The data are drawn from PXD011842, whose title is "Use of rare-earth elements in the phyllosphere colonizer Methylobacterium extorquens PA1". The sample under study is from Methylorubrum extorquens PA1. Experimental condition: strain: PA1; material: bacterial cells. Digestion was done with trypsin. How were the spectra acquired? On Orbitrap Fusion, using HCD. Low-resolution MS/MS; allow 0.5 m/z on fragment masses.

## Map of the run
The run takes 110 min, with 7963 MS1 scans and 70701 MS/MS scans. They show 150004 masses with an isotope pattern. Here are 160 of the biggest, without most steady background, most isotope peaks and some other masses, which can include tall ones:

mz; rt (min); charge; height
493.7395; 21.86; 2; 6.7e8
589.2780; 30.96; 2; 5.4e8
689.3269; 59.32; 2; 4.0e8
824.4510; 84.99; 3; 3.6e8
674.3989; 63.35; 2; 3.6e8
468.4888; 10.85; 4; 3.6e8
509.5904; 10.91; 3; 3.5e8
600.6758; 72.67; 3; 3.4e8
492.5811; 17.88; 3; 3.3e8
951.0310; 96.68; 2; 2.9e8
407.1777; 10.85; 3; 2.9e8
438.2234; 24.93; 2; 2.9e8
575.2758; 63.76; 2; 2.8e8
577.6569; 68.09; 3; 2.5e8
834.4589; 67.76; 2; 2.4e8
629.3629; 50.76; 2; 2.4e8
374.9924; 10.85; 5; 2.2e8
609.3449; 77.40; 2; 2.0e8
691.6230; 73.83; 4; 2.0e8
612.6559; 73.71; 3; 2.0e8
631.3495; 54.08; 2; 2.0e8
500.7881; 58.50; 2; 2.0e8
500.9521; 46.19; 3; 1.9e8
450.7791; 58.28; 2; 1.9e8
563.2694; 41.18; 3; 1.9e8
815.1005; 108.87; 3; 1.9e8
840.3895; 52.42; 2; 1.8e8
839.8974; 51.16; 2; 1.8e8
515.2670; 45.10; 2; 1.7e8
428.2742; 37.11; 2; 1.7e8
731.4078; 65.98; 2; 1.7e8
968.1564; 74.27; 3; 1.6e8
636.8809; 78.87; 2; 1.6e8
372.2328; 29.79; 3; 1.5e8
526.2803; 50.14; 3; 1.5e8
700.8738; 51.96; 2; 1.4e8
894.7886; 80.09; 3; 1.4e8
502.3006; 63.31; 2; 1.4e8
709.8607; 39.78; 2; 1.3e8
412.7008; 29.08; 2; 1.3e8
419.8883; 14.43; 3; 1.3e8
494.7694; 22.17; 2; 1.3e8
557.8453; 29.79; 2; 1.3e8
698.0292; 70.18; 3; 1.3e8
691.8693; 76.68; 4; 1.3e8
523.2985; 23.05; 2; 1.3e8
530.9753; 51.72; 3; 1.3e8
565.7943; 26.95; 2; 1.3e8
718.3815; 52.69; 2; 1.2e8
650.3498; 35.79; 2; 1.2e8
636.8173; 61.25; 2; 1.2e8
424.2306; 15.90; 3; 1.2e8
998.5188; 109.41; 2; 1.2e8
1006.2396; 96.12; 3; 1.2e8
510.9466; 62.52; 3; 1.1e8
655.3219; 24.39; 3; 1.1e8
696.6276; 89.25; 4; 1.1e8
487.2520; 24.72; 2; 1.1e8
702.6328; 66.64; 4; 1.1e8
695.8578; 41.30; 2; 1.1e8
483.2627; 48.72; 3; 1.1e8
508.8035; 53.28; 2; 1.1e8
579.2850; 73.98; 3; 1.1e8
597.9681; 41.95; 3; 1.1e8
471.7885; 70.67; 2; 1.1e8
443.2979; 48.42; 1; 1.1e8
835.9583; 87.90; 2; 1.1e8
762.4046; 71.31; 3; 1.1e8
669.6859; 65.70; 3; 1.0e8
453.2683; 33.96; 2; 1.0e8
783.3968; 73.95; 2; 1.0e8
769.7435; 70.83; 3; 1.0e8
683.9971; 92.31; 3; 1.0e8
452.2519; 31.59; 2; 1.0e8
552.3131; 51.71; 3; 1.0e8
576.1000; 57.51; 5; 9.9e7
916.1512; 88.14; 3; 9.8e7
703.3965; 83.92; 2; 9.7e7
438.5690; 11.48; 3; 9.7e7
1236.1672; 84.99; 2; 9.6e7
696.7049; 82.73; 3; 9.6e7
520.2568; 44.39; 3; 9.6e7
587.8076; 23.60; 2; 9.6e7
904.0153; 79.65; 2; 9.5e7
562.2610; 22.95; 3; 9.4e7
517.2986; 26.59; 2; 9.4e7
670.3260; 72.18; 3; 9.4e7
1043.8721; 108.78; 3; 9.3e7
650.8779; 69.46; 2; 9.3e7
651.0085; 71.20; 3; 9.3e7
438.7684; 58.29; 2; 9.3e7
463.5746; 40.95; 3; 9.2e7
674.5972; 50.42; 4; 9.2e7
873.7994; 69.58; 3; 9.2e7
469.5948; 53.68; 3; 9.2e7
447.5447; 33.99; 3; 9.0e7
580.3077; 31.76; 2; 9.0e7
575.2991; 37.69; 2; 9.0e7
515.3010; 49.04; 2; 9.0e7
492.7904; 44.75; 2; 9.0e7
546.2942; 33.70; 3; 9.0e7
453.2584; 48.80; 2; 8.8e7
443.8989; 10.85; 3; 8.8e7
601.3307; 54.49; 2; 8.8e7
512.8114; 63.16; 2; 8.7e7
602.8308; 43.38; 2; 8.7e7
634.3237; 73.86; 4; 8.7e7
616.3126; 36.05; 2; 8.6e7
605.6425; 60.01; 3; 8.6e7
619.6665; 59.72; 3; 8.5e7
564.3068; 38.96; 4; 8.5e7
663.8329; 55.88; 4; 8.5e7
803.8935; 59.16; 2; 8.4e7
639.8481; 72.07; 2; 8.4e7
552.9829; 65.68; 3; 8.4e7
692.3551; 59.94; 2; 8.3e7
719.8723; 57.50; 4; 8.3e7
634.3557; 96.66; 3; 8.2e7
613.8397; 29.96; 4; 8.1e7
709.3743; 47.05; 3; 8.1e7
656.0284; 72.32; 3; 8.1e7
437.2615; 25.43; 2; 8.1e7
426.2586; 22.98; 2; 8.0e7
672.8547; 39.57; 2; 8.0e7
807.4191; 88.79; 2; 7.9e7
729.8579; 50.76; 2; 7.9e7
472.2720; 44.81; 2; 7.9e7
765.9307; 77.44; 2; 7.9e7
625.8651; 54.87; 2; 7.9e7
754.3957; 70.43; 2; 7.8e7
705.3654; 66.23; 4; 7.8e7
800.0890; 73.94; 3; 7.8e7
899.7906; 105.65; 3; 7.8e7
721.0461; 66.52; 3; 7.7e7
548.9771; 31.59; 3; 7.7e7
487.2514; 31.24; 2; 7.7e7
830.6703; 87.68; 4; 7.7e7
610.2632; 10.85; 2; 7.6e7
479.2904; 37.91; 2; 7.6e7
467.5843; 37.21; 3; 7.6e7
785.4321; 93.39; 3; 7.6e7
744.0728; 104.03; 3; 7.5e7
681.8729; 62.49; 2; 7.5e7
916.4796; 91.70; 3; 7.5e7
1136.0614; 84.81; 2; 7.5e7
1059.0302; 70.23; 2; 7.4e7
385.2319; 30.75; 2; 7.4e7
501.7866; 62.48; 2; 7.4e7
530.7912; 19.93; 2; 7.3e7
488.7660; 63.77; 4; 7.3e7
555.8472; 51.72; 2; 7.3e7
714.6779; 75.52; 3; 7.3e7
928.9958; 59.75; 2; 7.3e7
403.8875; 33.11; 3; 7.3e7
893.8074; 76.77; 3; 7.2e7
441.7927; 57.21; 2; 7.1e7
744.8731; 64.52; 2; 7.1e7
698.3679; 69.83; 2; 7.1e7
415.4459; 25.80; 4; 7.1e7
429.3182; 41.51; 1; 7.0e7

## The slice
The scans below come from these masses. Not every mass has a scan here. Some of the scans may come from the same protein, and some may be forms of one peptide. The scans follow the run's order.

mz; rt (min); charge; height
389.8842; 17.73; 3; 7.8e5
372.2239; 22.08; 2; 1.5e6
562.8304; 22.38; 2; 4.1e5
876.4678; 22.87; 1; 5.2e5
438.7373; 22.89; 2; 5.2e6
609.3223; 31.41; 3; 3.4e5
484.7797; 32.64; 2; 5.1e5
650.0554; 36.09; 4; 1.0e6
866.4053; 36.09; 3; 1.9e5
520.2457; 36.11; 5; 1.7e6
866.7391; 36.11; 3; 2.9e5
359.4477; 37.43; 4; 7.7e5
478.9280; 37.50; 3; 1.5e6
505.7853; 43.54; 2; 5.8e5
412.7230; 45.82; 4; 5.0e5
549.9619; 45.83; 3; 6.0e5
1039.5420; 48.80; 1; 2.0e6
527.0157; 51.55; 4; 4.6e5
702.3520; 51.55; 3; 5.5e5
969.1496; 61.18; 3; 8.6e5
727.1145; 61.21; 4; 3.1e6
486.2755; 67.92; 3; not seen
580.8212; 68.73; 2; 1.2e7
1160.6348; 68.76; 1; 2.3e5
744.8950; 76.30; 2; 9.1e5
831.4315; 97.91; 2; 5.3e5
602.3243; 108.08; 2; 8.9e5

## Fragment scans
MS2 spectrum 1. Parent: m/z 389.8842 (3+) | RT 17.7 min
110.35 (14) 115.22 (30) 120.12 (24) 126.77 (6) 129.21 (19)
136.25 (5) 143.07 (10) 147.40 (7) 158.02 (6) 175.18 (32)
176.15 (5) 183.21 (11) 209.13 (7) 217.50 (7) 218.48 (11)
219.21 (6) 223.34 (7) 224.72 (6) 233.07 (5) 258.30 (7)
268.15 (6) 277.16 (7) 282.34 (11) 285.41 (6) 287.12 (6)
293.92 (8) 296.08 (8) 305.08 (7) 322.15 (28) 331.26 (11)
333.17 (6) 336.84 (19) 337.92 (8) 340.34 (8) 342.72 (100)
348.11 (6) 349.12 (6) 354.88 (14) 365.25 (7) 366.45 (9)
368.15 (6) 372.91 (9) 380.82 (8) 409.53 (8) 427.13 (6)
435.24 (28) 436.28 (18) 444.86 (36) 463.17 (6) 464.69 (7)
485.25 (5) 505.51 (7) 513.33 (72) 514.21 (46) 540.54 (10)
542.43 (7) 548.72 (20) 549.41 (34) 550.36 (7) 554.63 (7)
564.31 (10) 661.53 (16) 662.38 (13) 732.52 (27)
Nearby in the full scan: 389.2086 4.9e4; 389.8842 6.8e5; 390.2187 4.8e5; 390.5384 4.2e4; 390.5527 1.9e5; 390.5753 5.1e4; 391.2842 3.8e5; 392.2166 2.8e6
Candidate sequences:
1. AAHRAPELFR, 0.99
From: Phosphoenolpyruvate carboxylase (TK0001_0777, A0A2N9AJ52, Methylorubrum extorquens)
Peak annotations: {"342.72": "y8+++", "513.33": "y8++", "444.86": "y7++", "175.18": "y1", "115.22": "a2", "322.15": "y2", "435.24": "y3", "732.52": "y6", "120.12": "F immonium", "548.72": "y9++", "661.53": "y5", "110.35": "H immonium", "218.48": "y3++ or b4++", "331.26": "y5++", "564.31": "y4", "143.07": "b2", "366.45": "y9+++ or y6++", "293.92": "b6-H2O++"}

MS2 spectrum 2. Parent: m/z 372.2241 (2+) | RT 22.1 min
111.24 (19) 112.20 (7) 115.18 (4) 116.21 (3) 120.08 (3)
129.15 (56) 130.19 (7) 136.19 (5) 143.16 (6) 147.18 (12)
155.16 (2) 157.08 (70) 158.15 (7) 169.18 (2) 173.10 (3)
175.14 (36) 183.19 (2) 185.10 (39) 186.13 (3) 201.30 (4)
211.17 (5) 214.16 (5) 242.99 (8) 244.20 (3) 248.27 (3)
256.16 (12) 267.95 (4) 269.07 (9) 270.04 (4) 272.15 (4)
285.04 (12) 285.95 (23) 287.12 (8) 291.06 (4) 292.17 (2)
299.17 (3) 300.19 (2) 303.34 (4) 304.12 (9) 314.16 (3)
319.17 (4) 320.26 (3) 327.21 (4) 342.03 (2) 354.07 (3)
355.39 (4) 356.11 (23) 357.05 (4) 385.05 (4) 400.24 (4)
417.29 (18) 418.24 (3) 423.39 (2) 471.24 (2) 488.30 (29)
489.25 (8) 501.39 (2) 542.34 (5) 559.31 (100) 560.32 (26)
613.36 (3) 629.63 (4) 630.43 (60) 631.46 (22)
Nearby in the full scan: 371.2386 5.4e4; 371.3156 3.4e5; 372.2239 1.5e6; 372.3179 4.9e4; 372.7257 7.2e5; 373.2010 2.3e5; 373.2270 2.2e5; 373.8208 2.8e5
Candidate sequences:
1. IAAALER, 0.98
From: Phosphoenolpyruvate carboxylase (TK0001_0777, A0A2N9AJ52, Methylorubrum extorquens)
Peak annotations: {"559.31": "y5", "157.08": "a2 or y1-H2O", "630.43": "y6", "185.10": "b2", "175.14": "y1", "488.30": "y4", "560.32": "y5 M+1", "631.46": "y6 M+1", "417.29": "y3", "256.16": "b3", "304.12": "y2", "489.25": "y4 M+1", "542.34": "y5-NH3", "400.24": "y3-NH3", "327.21": "b4", "613.36": "y6-NH3", "418.24": "y3 M+1", "471.24": "y4-NH3"}

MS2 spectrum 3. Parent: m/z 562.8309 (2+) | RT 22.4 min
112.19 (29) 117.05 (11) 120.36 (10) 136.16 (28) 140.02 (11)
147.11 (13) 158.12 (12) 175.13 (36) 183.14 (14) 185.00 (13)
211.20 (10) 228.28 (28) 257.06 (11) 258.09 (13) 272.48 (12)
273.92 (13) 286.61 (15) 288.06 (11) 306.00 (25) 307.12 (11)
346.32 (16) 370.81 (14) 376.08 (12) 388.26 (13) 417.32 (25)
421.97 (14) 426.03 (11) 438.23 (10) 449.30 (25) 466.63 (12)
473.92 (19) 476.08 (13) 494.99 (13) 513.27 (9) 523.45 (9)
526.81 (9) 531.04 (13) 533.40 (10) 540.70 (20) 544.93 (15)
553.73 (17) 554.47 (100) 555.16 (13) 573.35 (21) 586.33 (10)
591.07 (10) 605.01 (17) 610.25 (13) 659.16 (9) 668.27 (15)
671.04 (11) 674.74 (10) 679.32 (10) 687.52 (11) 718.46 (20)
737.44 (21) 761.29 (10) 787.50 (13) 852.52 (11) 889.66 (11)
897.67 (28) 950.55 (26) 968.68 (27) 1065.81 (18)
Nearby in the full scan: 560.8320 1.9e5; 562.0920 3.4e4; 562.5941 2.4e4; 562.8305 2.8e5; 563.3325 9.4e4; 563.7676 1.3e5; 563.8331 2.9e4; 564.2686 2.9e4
Candidate sequences:
1. RAPIIGEAAAR, 0.99
From: Phosphoenolpyruvate carboxylase (TK0001_0777, A0A2N9AJ52, Methylorubrum extorquens)
Peak annotations: {"175.13": "y1", "897.67": "y9", "228.28": "b2", "968.68": "y10", "950.55": "b10", "449.30": "y9++", "737.44": "b7", "388.26": "y4", "158.12": "y1-NH3", "687.52": "y7", "533.40": "b5-H2O", "438.23": "b4", "211.20": "b2-NH3"}

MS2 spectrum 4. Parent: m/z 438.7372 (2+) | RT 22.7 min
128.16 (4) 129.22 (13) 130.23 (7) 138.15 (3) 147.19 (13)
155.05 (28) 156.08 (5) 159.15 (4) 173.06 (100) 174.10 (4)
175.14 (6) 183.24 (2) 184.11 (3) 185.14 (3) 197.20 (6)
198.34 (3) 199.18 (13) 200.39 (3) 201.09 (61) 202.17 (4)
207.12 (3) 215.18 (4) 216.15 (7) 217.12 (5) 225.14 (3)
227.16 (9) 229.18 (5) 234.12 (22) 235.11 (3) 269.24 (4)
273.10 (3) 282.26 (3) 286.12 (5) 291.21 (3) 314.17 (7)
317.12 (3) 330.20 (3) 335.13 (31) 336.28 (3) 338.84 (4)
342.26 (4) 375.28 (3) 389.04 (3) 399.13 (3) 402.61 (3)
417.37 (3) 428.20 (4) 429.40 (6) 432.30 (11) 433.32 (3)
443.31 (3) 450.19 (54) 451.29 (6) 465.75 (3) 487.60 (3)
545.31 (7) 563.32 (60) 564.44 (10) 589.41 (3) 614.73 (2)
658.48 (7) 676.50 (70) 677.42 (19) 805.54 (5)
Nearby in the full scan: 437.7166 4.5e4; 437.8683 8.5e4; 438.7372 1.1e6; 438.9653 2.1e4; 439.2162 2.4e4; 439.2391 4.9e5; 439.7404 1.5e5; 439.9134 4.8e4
Candidate sequences:
1. AEIIDTSK, 0.99
From: Transcription elongation factor GreA (greA, A0A1S1P4F8, Methylorubrum extorquens)
Peak annotations: {"173.06": "a2", "676.50": "y6", "201.09": "b2", "563.32": "y5", "450.19": "y4", "335.13": "y3", "234.12": "y2", "677.42": "y6 M+1", "129.22": "y1-H2O", "147.19": "y1", "432.30": "y4-H2O", "564.44": "y5 M+1", "545.31": "y5-H2O", "314.17": "b3", "658.48": "y6-H2O", "216.15": "y2-H2O", "451.29": "y4 M+1", "286.12": "a3", "433.32": "y4-H2O M+1"}

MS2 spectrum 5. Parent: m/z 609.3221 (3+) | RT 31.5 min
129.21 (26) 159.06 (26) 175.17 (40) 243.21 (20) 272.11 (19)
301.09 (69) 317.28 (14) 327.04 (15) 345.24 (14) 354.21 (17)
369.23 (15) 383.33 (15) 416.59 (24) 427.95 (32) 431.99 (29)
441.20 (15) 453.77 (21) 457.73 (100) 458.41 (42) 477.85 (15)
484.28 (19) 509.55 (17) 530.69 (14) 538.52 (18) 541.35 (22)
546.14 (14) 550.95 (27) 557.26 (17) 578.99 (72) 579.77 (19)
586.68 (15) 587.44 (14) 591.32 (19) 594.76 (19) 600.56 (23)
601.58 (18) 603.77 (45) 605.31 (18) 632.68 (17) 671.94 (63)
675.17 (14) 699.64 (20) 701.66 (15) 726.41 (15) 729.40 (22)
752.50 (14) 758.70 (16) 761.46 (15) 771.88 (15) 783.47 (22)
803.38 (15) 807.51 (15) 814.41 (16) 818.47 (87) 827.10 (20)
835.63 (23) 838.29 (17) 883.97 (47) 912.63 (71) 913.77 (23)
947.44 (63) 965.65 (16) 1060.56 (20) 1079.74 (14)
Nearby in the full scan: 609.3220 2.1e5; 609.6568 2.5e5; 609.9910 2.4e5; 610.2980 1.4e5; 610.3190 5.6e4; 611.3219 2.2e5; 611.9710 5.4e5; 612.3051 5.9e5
Candidate sequences:
1. RVIDLEGEPTDAAQRR, 0.99
From: Phosphoenolpyruvate carboxylase (TK0001_0777, A0A2N9AJ52, Methylorubrum extorquens)
Peak annotations: {"457.73": "y8++", "912.63": "b8", "301.09": "y5++", "671.94": "y12++", "603.77": "prec-H2O+++", "175.17": "y1", "550.95": "y10++", "835.63": "y15++", "913.77": "b8 M+1", "783.47": "b7", "729.40": "y13++", "484.28": "b4", "726.41": "b6", "369.23": "b3"}

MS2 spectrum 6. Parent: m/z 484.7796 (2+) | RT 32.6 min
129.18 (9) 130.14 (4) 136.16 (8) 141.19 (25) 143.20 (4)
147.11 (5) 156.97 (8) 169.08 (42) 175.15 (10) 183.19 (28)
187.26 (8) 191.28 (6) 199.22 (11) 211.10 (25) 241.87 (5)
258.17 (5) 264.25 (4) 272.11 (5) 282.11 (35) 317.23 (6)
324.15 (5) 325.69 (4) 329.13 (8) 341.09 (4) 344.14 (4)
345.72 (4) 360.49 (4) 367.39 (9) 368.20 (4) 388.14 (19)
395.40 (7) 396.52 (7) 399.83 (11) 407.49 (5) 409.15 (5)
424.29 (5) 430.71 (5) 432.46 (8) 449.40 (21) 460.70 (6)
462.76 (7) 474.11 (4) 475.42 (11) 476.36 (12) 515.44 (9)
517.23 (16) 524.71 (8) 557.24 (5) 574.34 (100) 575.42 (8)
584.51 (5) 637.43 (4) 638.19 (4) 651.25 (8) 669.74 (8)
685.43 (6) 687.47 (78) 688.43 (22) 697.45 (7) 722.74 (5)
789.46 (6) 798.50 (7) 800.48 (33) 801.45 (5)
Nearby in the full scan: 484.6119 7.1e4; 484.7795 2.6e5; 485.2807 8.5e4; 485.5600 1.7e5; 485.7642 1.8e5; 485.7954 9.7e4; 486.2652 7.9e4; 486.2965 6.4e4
Compared with scan 3, the neutral mass is about 156.10 Da lighter. The peaks in common include that scan's y1, y4, y7 and y9++. Moved by the same mass: scan 3's b4 to 282.11 (b3 here).
Candidate sequences:
1. APIIGEAAAR, 0.99
From: Phosphoenolpyruvate carboxylase (TK0001_0777, A0A2N9AJ52, Methylorubrum extorquens)
Peak annotations: {"574.34": "y6", "687.47": "y7", "169.08": "b2", "282.11": "b3", "800.48": "y8", "141.19": "a2", "688.43": "y7 M+1", "449.40": "y9++", "388.14": "y4", "517.23": "y5", "175.15": "y1", "575.42": "y6 M+1", "395.40": "b4", "317.23": "y3", "557.24": "y6-NH3", "424.29": "a5", "801.45": "y8 M+1", "264.25": "b3-H2O"}

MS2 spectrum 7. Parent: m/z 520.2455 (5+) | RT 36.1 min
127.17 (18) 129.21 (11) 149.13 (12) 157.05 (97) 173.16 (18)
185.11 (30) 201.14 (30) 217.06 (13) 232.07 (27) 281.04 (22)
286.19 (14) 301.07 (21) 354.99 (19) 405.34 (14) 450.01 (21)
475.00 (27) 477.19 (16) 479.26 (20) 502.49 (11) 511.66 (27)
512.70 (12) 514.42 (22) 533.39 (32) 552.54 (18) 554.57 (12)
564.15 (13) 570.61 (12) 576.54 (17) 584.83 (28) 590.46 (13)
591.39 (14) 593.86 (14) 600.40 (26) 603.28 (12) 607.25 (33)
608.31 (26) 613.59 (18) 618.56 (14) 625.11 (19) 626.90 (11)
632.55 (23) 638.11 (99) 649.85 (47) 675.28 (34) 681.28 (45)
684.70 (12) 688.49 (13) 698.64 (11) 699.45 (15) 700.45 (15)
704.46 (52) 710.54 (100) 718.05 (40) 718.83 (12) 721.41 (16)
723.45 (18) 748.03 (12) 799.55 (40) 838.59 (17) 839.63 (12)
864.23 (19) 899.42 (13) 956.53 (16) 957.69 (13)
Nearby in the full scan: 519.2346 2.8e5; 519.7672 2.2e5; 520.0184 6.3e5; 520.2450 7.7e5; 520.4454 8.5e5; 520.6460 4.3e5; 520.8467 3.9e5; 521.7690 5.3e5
Candidate sequences:
1. ALGDLSENAEYHAAKEAQSHNEGR, 0.99
From: Transcription elongation factor GreA (greA, A0A1S1P4F8, Methylorubrum extorquens)
Peak annotations: {"638.11": "y17+++", "157.05": "a2 or y1-H2O", "681.28": "y18+++ or y6-H2O", "718.05": "y13++", "799.55": "y14++", "533.39": "y14+++", "185.11": "b2", "475.00": "y4", "232.07": "y2", "514.42": "y9++", "864.23": "y15++", "956.53": "y17++", "699.45": "y6", "899.42": "y16++"}

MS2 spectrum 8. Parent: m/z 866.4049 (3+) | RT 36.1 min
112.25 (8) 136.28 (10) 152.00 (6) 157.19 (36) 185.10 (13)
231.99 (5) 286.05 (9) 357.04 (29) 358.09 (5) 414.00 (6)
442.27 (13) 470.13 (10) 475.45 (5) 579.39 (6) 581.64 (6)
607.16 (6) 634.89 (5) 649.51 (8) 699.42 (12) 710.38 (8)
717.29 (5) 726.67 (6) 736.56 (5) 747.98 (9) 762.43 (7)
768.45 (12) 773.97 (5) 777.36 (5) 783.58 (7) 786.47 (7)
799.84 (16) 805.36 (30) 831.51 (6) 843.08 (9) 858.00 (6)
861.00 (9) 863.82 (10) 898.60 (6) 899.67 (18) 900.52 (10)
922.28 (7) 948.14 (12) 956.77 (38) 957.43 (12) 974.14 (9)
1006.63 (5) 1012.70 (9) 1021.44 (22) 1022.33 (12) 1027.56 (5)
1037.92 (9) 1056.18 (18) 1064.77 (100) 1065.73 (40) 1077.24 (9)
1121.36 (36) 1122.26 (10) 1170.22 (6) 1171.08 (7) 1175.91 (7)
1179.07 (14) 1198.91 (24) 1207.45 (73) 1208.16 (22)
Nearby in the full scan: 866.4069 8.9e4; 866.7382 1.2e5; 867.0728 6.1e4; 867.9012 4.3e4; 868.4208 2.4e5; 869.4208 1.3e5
The same neutral mass as scan 7, in a different charge state and at about the same time. Shared peaks include that scan's b2, y2, y6, y14++, y15++, y16++ and y17++.
Candidate sequences:
1. ALGDLSENAEYHAAKEAQSHNEGR, 0.99
From: Transcription elongation factor GreA (greA, A0A1S1P4F8, Methylorubrum extorquens)
Peak annotations: {"1064.77": "y19++", "1207.45": "y22++", "956.77": "y17++", "157.19": "a2 or y1-H2O", "1121.36": "y20++", "805.36": "y22+++", "357.04": "b4", "1021.44": "y18++", "899.67": "y16++", "799.84": "y14++", "185.10": "b2", "442.27": "a5", "699.42": "y6", "470.13": "b5", "863.82": "y15++", "747.98": "y20+++", "649.51": "y12++", "231.99": "y2", "1027.56": "y9", "358.09": "b4 M+1"}

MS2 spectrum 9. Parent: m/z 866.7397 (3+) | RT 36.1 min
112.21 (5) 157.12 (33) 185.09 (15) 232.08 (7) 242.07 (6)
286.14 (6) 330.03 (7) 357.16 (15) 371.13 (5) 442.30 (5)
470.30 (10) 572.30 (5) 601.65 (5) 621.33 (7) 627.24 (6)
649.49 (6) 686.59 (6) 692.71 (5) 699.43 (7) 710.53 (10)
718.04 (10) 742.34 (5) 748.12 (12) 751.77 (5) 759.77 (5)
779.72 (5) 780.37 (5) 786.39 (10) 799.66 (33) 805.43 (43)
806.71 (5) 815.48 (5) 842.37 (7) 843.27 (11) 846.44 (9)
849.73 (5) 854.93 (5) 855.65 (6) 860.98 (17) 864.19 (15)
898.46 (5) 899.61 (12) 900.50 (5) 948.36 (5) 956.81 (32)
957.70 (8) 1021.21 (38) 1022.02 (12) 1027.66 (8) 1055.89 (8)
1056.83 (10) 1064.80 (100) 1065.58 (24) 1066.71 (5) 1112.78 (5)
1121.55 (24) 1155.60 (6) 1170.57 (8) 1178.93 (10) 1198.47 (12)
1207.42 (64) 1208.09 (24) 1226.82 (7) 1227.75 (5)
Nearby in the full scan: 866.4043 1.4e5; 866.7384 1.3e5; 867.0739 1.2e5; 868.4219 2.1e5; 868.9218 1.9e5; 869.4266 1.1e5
Candidate sequences:
1. ALGDLSENAEYHAAKEAQSHNEGR at M+1, 0.70
2. ALGDLSEN[+0.9840]AEYHAAKEAQSHNEGR, 0.30
Either deamidation, or the instrument picked a heavier isotope.
From: Transcription elongation factor GreA (greA, A0A1S1P4F8, Methylorubrum extorquens)
Peak annotations under the best match: {"1064.80": "y19++", "1207.42": "y22++", "805.43": "y22+++", "1021.21": "y18++", "157.12": "a2 or y1-H2O", "799.66": "y14++", "956.81": "y17++", "357.16": "b4", "864.19": "y15++", "185.09": "b2", "899.61": "y16++", "1198.47": "y22-NH3++ or y22-H2O++", "718.04": "y13++", "470.30": "b5", "1178.93": "y21++", "1055.89": "y19-H2O++ or y19-NH3++", "232.08": "y2", "699.43": "y6", "1155.60": "y10", "242.07": "b3", "649.49": "y12++", "898.46": "y8", "442.30": "a5", "854.93": "y15-H2O++"}

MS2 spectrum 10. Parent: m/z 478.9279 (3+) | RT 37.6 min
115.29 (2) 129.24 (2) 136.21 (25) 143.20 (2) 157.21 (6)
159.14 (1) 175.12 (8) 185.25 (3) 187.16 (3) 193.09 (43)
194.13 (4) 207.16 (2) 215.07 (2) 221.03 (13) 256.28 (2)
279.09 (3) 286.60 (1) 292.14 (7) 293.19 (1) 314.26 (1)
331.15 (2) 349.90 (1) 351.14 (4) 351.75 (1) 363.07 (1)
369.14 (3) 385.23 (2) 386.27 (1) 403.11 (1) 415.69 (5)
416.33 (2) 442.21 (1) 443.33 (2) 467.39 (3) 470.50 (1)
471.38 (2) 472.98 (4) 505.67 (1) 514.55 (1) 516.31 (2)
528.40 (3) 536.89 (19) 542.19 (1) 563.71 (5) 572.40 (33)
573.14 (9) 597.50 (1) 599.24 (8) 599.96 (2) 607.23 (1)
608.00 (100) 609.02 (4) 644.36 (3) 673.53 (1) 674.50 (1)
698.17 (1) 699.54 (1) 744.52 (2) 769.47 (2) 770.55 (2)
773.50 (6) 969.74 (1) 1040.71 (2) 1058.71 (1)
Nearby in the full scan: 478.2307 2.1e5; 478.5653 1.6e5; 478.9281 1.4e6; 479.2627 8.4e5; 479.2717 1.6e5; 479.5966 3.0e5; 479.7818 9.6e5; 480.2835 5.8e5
Candidate sequences:
1. GYAALEEELKRR, 0.99
From: Transcription elongation factor GreA (greA, A0A1S1P4F8, Methylorubrum extorquens)
Peak annotations: {"608.00": "y10++", "193.09": "a2", "572.40": "y4", "136.21": "Y immonium", "536.89": "y8++", "221.03": "b2", "175.12": "y1", "599.24": "y10-H2O++ or y10-NH3++", "292.14": "b3", "415.69": "y6++", "351.14": "y5++", "472.98": "prec-H2O+++", "471.38": "y7-H2O++"}

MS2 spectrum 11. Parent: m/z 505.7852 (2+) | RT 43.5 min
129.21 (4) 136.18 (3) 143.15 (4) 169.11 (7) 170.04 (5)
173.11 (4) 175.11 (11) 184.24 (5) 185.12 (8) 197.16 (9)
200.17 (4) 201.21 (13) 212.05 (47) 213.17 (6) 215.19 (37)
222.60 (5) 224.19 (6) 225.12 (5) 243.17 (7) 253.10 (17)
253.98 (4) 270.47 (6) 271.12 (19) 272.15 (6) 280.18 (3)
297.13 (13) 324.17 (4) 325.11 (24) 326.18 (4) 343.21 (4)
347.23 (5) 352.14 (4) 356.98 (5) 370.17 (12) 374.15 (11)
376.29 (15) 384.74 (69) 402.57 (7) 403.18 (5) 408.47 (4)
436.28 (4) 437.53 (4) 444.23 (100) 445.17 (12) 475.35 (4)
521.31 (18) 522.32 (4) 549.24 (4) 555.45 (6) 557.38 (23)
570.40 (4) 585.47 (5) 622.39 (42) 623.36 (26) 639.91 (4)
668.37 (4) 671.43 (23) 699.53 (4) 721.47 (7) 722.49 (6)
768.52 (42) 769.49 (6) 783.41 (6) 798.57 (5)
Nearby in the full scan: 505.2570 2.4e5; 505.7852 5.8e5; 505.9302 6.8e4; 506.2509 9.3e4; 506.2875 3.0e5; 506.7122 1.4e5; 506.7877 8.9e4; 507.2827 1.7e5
Candidate sequences:
1. ELPNIPATR, 0.99
From: Phosphoenolpyruvate carboxylase (TK0001_0777, A0A2N9AJ52, Methylorubrum extorquens)
Peak annotations: {"444.23": "y4", "384.74": "y7++", "768.52": "y7", "215.19": "a2", "671.43": "y6", "557.38": "y5", "445.17": "y4 M+1", "175.11": "y1", "243.17": "b2", "769.49": "y7 M+1", "347.23": "y3", "436.28": "b4-H2O", "549.24": "b5-H2O"}

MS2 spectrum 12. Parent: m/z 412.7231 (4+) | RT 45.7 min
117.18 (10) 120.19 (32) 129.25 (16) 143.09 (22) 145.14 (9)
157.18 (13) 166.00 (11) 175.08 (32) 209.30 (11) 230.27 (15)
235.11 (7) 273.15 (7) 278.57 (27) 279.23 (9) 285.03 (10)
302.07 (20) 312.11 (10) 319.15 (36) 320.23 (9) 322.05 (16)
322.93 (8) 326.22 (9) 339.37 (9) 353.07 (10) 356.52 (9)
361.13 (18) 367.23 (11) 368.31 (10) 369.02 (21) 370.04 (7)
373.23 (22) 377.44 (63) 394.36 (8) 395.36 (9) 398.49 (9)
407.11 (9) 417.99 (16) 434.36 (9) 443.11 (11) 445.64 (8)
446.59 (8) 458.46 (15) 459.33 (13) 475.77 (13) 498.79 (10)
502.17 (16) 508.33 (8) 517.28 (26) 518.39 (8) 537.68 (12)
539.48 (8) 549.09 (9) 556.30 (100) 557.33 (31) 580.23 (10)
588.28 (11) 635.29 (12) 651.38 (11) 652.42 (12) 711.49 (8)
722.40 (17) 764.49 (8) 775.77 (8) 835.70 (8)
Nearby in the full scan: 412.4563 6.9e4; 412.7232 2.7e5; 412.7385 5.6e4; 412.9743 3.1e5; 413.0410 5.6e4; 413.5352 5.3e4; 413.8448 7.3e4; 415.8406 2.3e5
Candidate sequences:
1. SGIAAHGLSNALPHFR, 0.90
From: Phosphoenolpyruvate carboxylase (TK0001_0777, A0A2N9AJ52, Methylorubrum extorquens)
Peak annotations: {"556.30": "y4", "175.08": "y1", "120.19": "F immonium", "557.33": "y4 M+1", "722.40": "y6-H2O", "322.05": "y2", "230.27": "y3++ or a3", "651.38": "y5-H2O or y12-H2O++", "145.14": "b2"}

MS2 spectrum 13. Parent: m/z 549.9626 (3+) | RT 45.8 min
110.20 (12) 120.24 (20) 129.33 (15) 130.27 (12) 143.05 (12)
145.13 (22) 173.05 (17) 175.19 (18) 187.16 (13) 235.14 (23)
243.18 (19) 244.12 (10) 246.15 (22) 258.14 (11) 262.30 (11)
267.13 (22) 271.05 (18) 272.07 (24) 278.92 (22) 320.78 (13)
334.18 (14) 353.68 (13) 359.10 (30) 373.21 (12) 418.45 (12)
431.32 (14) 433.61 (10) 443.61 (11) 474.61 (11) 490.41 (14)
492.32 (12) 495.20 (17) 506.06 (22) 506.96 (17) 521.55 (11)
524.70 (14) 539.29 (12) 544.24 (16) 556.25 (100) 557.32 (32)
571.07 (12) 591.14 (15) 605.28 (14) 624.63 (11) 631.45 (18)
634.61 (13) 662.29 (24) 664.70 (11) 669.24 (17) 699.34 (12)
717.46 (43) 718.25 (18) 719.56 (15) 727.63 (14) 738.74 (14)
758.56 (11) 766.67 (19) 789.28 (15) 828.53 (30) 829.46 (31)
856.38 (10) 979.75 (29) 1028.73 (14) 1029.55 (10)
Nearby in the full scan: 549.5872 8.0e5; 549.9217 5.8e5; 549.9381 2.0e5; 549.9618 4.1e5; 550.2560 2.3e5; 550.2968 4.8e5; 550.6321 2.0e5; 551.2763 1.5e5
Candidate sequences:
1. SGIAAHGLSNALPHFR, 0.90
From: Phosphoenolpyruvate carboxylase (TK0001_0777, A0A2N9AJ52, Methylorubrum extorquens)
Peak annotations: {"556.25": "y4 or y10++", "145.13": "b2", "278.92": "y4++", "120.24": "F immonium", "175.19": "y1", "544.24": "prec-H2O+++", "490.41": "b11++", "539.29": "y4-NH3", "110.20": "H immonium", "258.14": "b3"}

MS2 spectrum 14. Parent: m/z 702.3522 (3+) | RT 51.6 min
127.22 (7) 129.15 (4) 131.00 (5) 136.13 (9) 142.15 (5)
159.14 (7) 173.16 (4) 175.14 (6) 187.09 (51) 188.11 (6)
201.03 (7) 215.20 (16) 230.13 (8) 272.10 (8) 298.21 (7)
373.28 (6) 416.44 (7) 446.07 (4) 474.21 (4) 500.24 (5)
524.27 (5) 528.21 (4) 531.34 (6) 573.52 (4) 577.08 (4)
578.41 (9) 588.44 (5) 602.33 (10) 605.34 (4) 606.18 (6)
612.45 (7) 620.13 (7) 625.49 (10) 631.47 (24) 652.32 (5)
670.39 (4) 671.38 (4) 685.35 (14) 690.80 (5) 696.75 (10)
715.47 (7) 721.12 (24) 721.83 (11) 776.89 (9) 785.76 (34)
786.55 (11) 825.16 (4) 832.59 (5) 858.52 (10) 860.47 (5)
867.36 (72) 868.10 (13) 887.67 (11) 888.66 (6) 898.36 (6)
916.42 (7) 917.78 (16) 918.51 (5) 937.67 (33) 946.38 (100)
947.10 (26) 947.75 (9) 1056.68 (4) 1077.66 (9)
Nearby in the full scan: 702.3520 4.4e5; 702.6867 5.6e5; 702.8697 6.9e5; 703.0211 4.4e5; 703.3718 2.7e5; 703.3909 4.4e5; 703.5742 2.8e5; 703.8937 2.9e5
Candidate sequences:
1. DVGTYETEHNTLFGPIRR, 0.99
From: Phosphoenolpyruvate carboxylase (TK0001_0777, A0A2N9AJ52, Methylorubrum extorquens)
Peak annotations: {"946.38": "y16++", "867.36": "y14++", "187.09": "a2", "785.76": "y13++", "721.12": "y12++", "215.20": "b2", "917.78": "y15++", "887.67": "b16++", "858.52": "y7", "696.75": "prec-H2O+++", "776.89": "y13-NH3++ or y13-H2O++", "136.13": "Y immonium", "578.41": "y14+++", "272.10": "b3", "175.14": "y1", "670.39": "y11++"}

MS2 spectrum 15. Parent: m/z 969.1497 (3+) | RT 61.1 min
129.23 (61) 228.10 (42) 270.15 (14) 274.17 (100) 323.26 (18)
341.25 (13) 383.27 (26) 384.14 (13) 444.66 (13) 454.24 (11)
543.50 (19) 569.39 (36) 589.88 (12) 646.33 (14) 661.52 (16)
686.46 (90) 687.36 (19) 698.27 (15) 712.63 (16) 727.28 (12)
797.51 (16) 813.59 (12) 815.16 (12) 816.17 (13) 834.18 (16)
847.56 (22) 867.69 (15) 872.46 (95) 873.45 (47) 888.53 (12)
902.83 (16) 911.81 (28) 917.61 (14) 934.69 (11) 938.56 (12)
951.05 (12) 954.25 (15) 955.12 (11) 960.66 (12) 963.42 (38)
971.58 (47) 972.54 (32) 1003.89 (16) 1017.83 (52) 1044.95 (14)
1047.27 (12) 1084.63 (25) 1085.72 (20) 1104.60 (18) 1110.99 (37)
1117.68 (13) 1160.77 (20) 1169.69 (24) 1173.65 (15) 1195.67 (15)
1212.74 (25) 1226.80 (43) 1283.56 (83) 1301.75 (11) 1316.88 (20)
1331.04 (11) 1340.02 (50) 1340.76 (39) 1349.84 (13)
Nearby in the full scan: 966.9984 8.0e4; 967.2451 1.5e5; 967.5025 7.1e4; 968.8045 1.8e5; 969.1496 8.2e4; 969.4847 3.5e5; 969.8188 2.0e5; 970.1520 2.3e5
Candidate sequences:
1. VKLLDEDTEEEKTYQLVGEPEADVR, 0.99
From: Transcription elongation factor GreA (greA, A0A1S1P4F8, Methylorubrum extorquens)
Peak annotations: {"274.17": "y2", "872.46": "y8", "686.46": "y6", "1283.56": "y22++ or b11-H2O", "1017.83": "b17++", "1340.02": "y23++", "873.45": "y8 M+1", "971.58": "y9", "1226.80": "y21++", "228.10": "b2 or b4++", "963.42": "prec-H2O+++", "1110.99": "b19++", "569.39": "b5", "972.54": "y9 M+1", "911.81": "b15++", "1084.63": "y10", "1212.74": "y11", "847.56": "b14++", "1085.72": "y10 M+1", "1316.88": "b23++", "687.36": "y6 M+1", "1104.60": "y19++", "323.26": "b3-H2O", "797.51": "y7-H2O", "1195.67": "y11-NH3", "867.69": "y15++", "341.25": "b3", "813.59": "b7", "1047.27": "y18++", "454.24": "b4", "1301.75": "b11"}

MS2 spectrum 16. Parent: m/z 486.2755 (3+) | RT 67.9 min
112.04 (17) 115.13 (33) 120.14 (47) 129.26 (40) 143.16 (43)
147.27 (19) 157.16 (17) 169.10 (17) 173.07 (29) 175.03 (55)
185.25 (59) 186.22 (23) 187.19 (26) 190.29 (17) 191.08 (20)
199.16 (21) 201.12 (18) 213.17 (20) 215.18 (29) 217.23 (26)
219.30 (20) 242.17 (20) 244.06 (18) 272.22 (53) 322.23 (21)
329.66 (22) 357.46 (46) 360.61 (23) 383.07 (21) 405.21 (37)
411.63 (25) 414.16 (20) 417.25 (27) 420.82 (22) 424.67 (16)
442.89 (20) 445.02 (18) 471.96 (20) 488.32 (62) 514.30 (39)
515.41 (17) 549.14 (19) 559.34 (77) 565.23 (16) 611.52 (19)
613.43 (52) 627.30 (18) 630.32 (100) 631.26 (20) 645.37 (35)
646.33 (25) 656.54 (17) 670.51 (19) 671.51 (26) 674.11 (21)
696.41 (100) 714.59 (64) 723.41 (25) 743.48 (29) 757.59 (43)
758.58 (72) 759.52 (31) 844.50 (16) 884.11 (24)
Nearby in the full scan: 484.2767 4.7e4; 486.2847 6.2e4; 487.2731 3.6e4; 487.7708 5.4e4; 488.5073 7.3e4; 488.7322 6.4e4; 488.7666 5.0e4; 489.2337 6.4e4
Against scan 2, the neutral mass is about 713.37 Da heavier. The peaks in common include that scan's y1, y3, y4, y5 and y6.
Candidate sequences:
1. RDELVTIAAALER, 0.99
From: Phosphoenolpyruvate carboxylase (TK0001_0777, A0A2N9AJ52, Methylorubrum extorquens)
Peak annotations: {"630.32": "y6", "559.34": "y5", "488.32": "y4", "175.03": "y1", "272.22": "b2", "613.43": "b5", "129.26": "a1", "514.30": "b4", "743.48": "y7", "417.25": "y3", "631.26": "y6 M+1", "201.12": "b3++", "515.41": "b4 M+1", "157.16": "y1-H2O", "844.50": "y8"}

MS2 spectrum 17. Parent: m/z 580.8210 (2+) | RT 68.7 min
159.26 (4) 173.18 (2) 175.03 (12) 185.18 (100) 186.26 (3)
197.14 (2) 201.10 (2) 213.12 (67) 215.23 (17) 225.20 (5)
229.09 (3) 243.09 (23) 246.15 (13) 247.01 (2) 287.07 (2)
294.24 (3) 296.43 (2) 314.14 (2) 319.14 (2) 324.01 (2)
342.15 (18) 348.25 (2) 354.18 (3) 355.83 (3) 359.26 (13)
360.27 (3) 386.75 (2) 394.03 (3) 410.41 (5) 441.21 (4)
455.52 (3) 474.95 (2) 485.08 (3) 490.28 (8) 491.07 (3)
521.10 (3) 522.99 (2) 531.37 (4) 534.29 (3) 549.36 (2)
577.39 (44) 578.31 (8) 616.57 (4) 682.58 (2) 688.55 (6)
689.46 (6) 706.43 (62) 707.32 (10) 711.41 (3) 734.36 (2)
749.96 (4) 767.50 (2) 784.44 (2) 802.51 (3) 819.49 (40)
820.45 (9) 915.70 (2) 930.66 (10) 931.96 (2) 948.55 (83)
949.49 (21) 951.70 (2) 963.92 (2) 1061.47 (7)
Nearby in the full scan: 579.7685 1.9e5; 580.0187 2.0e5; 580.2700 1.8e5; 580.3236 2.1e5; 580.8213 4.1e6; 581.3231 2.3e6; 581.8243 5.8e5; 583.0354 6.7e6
Candidate sequences:
1. VLELESMIAR, 0.99
From: Transcription elongation factor GreA (greA, A0A1S1P4F8, Methylorubrum extorquens)
Peak annotations: {"185.18": "a2", "948.55": "y8", "213.12": "b2", "706.43": "y6", "577.39": "y5", "819.49": "y7", "949.49": "y8 M+1", "342.15": "b3", "359.26": "y3", "246.15": "y2", "175.03": "y1", "707.32": "y6 M+1", "820.45": "y7 M+1", "490.28": "y4", "578.31": "y5 M+1", "1061.47": "y9", "531.37": "y9++", "229.09": "y2-NH3", "360.27": "y3 M+1", "784.44": "b7-H2O", "314.14": "a3"}

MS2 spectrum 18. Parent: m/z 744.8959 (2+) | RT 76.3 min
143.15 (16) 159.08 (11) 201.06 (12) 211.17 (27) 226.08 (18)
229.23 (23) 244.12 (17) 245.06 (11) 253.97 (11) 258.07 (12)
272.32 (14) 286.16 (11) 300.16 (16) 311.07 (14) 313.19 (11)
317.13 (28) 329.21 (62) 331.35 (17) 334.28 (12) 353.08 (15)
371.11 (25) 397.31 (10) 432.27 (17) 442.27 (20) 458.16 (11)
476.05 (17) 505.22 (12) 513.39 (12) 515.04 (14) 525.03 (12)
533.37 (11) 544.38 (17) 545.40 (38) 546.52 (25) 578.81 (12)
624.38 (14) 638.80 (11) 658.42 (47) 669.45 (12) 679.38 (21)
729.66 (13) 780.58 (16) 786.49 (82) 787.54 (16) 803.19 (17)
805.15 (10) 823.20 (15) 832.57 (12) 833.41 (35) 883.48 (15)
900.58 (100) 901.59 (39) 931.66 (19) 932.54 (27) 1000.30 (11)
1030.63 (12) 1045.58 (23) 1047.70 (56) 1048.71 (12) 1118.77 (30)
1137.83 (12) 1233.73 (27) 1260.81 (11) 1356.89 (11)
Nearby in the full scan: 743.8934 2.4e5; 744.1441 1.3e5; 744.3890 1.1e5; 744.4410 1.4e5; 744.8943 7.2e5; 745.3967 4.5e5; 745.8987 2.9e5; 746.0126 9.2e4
Candidate sequences:
1. AAIDAFNGAILDAAR, 0.99
From: Phosphoenolpyruvate carboxylase (TK0001_0777, A0A2N9AJ52, Methylorubrum extorquens)
Peak annotations: {"900.58": "y9", "786.49": "y8", "1047.70": "y10", "658.42": "y6", "901.59": "y9 M+1", "545.40": "y5", "1118.77": "y11", "317.13": "y3", "1233.73": "y12", "371.11": "b4", "229.23": "y2-NH3", "442.27": "b5", "432.27": "y4", "143.15": "b2", "300.16": "y3-NH3", "787.54": "y8 M+1", "883.48": "y9-NH3", "353.08": "b4-H2O", "729.66": "y7", "1048.71": "y10 M+1", "1030.63": "y10-NH3"}

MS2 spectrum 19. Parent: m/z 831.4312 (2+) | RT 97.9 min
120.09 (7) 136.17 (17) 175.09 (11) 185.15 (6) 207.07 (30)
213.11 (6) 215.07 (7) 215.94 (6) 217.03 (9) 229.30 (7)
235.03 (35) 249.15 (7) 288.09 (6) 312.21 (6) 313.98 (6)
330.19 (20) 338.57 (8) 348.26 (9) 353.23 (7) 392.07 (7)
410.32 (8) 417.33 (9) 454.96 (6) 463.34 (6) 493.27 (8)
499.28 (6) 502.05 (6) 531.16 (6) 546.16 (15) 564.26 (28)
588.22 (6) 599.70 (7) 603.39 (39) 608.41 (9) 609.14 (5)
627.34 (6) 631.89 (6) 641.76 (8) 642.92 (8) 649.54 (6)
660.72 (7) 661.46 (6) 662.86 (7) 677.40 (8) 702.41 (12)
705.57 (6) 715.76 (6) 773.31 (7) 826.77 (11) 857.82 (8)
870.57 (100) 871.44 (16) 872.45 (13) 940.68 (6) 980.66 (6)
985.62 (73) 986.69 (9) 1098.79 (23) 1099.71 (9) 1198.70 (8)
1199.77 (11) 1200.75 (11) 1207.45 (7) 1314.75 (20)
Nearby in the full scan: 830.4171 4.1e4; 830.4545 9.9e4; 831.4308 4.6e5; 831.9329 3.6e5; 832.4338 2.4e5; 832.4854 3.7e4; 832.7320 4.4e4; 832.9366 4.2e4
Candidate sequences:
1. AYIDTLDPAVWLER, 0.99
From: Phosphoenolpyruvate carboxylase (TK0001_0777, A0A2N9AJ52, Methylorubrum extorquens)
Peak annotations: {"870.57": "y7", "985.62": "y8", "603.39": "y4", "235.03": "b2", "207.07": "a2", "564.26": "b5", "1098.79": "y9", "1314.75": "y11", "330.19": "b3-H2O", "136.17": "Y immonium", "702.41": "y5", "1199.77": "y10", "175.09": "y1", "986.69": "y8 M+1", "217.03": "b2-H2O", "1099.71": "y9 M+1", "417.33": "y3", "348.26": "b3", "677.40": "b6", "493.27": "y8++", "463.34": "b4"}

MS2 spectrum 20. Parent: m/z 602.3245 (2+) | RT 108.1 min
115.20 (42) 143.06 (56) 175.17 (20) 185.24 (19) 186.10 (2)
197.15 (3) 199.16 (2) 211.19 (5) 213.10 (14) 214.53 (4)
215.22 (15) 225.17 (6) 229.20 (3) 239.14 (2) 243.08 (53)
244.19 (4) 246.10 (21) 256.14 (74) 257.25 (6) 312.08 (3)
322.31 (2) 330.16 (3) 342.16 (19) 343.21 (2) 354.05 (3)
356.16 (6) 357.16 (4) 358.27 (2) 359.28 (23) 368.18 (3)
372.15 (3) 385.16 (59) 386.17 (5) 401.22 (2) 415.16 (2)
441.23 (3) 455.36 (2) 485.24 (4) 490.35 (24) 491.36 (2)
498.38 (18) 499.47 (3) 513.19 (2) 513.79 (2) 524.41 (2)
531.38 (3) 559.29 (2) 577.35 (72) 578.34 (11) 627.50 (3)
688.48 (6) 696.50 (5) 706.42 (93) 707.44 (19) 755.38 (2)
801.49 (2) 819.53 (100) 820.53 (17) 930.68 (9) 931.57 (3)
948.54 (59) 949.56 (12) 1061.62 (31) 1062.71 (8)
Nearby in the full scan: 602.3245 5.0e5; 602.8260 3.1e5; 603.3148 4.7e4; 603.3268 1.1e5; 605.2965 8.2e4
Compared with scan 17, this peptide measures about 43.01 Da heavier. Shared peaks include scan 17's y3, y4, y5, y6, y7, y8, y9 and y9++. Moved by the same mass: scan 17's b2 to 256.14, b3 to 385.16.
Candidate sequences:
1. [+43.0058]-VLELESMIAR, 0.90
From: Transcription elongation factor GreA (greA, A0A1S1P4F8, Methylorubrum extorquens)
Peak annotations: {"819.53": "y7", "706.42": "y6", "256.14": "b2", "577.35": "y5", "948.54": "y8", "385.16": "b3", "143.06": "b1", "115.20": "a1", "1061.62": "y9", "490.35": "y4", "359.28": "y3", "246.10": "y2", "175.17": "y1", "707.44": "y6 M+1", "342.16": "y3-NH3", "498.38": "b4", "820.53": "y7 M+1", "949.56": "y8 M+1", "578.34": "y5 M+1", "1062.71": "y9 M+1", "688.48": "y6-H2O", "386.17": "b3 M+1", "696.50": "b6-H2O", "229.20": "y2-NH3", "531.38": "y9++", "368.18": "b3-NH3", "499.47": "b4 M+1", "627.50": "b5", "491.36": "y4 M+1", "239.14": "b2-NH3", "801.49": "y7-H2O", "559.29": "y5-H2O"}

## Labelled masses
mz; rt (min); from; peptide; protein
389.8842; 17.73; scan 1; AAHRAPELFR; Phosphoenolpyruvate carboxylase (A0A2N9AJ52)
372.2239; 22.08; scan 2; IAAALER; Phosphoenolpyruvate carboxylase (A0A2N9AJ52)
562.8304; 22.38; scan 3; RAPIIGEAAAR; Phosphoenolpyruvate carboxylase (A0A2N9AJ52)
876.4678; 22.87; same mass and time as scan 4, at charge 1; AEIIDTSK; greA
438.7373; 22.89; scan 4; AEIIDTSK; greA
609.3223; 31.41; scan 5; RVIDLEGEPTDAAQRR; Phosphoenolpyruvate carboxylase (A0A2N9AJ52)
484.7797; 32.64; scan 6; APIIGEAAAR; Phosphoenolpyruvate carboxylase (A0A2N9AJ52)
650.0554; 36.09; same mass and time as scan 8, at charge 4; ALGDLSENAEYHAAKEAQSHNEGR; greA
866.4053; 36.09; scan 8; ALGDLSENAEYHAAKEAQSHNEGR; greA
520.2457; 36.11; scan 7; ALGDLSENAEYHAAKEAQSHNEGR; greA
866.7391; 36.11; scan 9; ALGDLSENAEYHAAKEAQSHNEGR at M+1 (uncertain); greA
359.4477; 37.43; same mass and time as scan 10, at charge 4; GYAALEEELKRR; greA
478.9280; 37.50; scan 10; GYAALEEELKRR; greA
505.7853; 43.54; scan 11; ELPNIPATR; Phosphoenolpyruvate carboxylase (A0A2N9AJ52)
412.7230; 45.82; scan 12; SGIAAHGLSNALPHFR; Phosphoenolpyruvate carboxylase (A0A2N9AJ52)
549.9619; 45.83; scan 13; SGIAAHGLSNALPHFR; Phosphoenolpyruvate carboxylase (A0A2N9AJ52)
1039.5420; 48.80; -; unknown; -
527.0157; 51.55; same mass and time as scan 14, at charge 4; DVGTYETEHNTLFGPIRR; Phosphoenolpyruvate carboxylase (A0A2N9AJ52)
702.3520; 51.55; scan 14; DVGTYETEHNTLFGPIRR; Phosphoenolpyruvate carboxylase (A0A2N9AJ52)
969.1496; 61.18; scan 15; VKLLDEDTEEEKTYQLVGEPEADVR; greA
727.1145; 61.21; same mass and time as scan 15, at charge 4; VKLLDEDTEEEKTYQLVGEPEADVR; greA
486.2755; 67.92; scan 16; RDELVTIAAALER; Phosphoenolpyruvate carboxylase (A0A2N9AJ52)
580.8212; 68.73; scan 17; VLELESMIAR; greA
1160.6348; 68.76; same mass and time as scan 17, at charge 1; VLELESMIAR; greA
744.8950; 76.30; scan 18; AAIDAFNGAILDAAR; Phosphoenolpyruvate carboxylase (A0A2N9AJ52)
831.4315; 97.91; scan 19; AYIDTLDPAVWLER; Phosphoenolpyruvate carboxylase (A0A2N9AJ52)
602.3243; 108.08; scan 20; [+43.0058]-VLELESMIAR; greA

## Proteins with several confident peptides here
- Scans 1, 2, 3, 5, 6, 11, 12, 13, 14, 16, 18 and 19: 11 peptides of Phosphoenolpyruvate carboxylase (TK0001_0777, A0A2N9AJ52, Methylorubrum extorquens). These scans cover residues 178-188, 214-228, 282-290, 368-383, 395-410, 762-771, 801-814, 824-836 and 946-963 of its 983 residues.
- Scans 4, 7, 8, 9, 10, 15, 17 and 20: 5 peptides of Transcription elongation factor GreA (greA, A0A1S1P4F8, Methylorubrum extorquens). These scans cover residues 12-23, 40-81 and 93-117 of its 160 residues.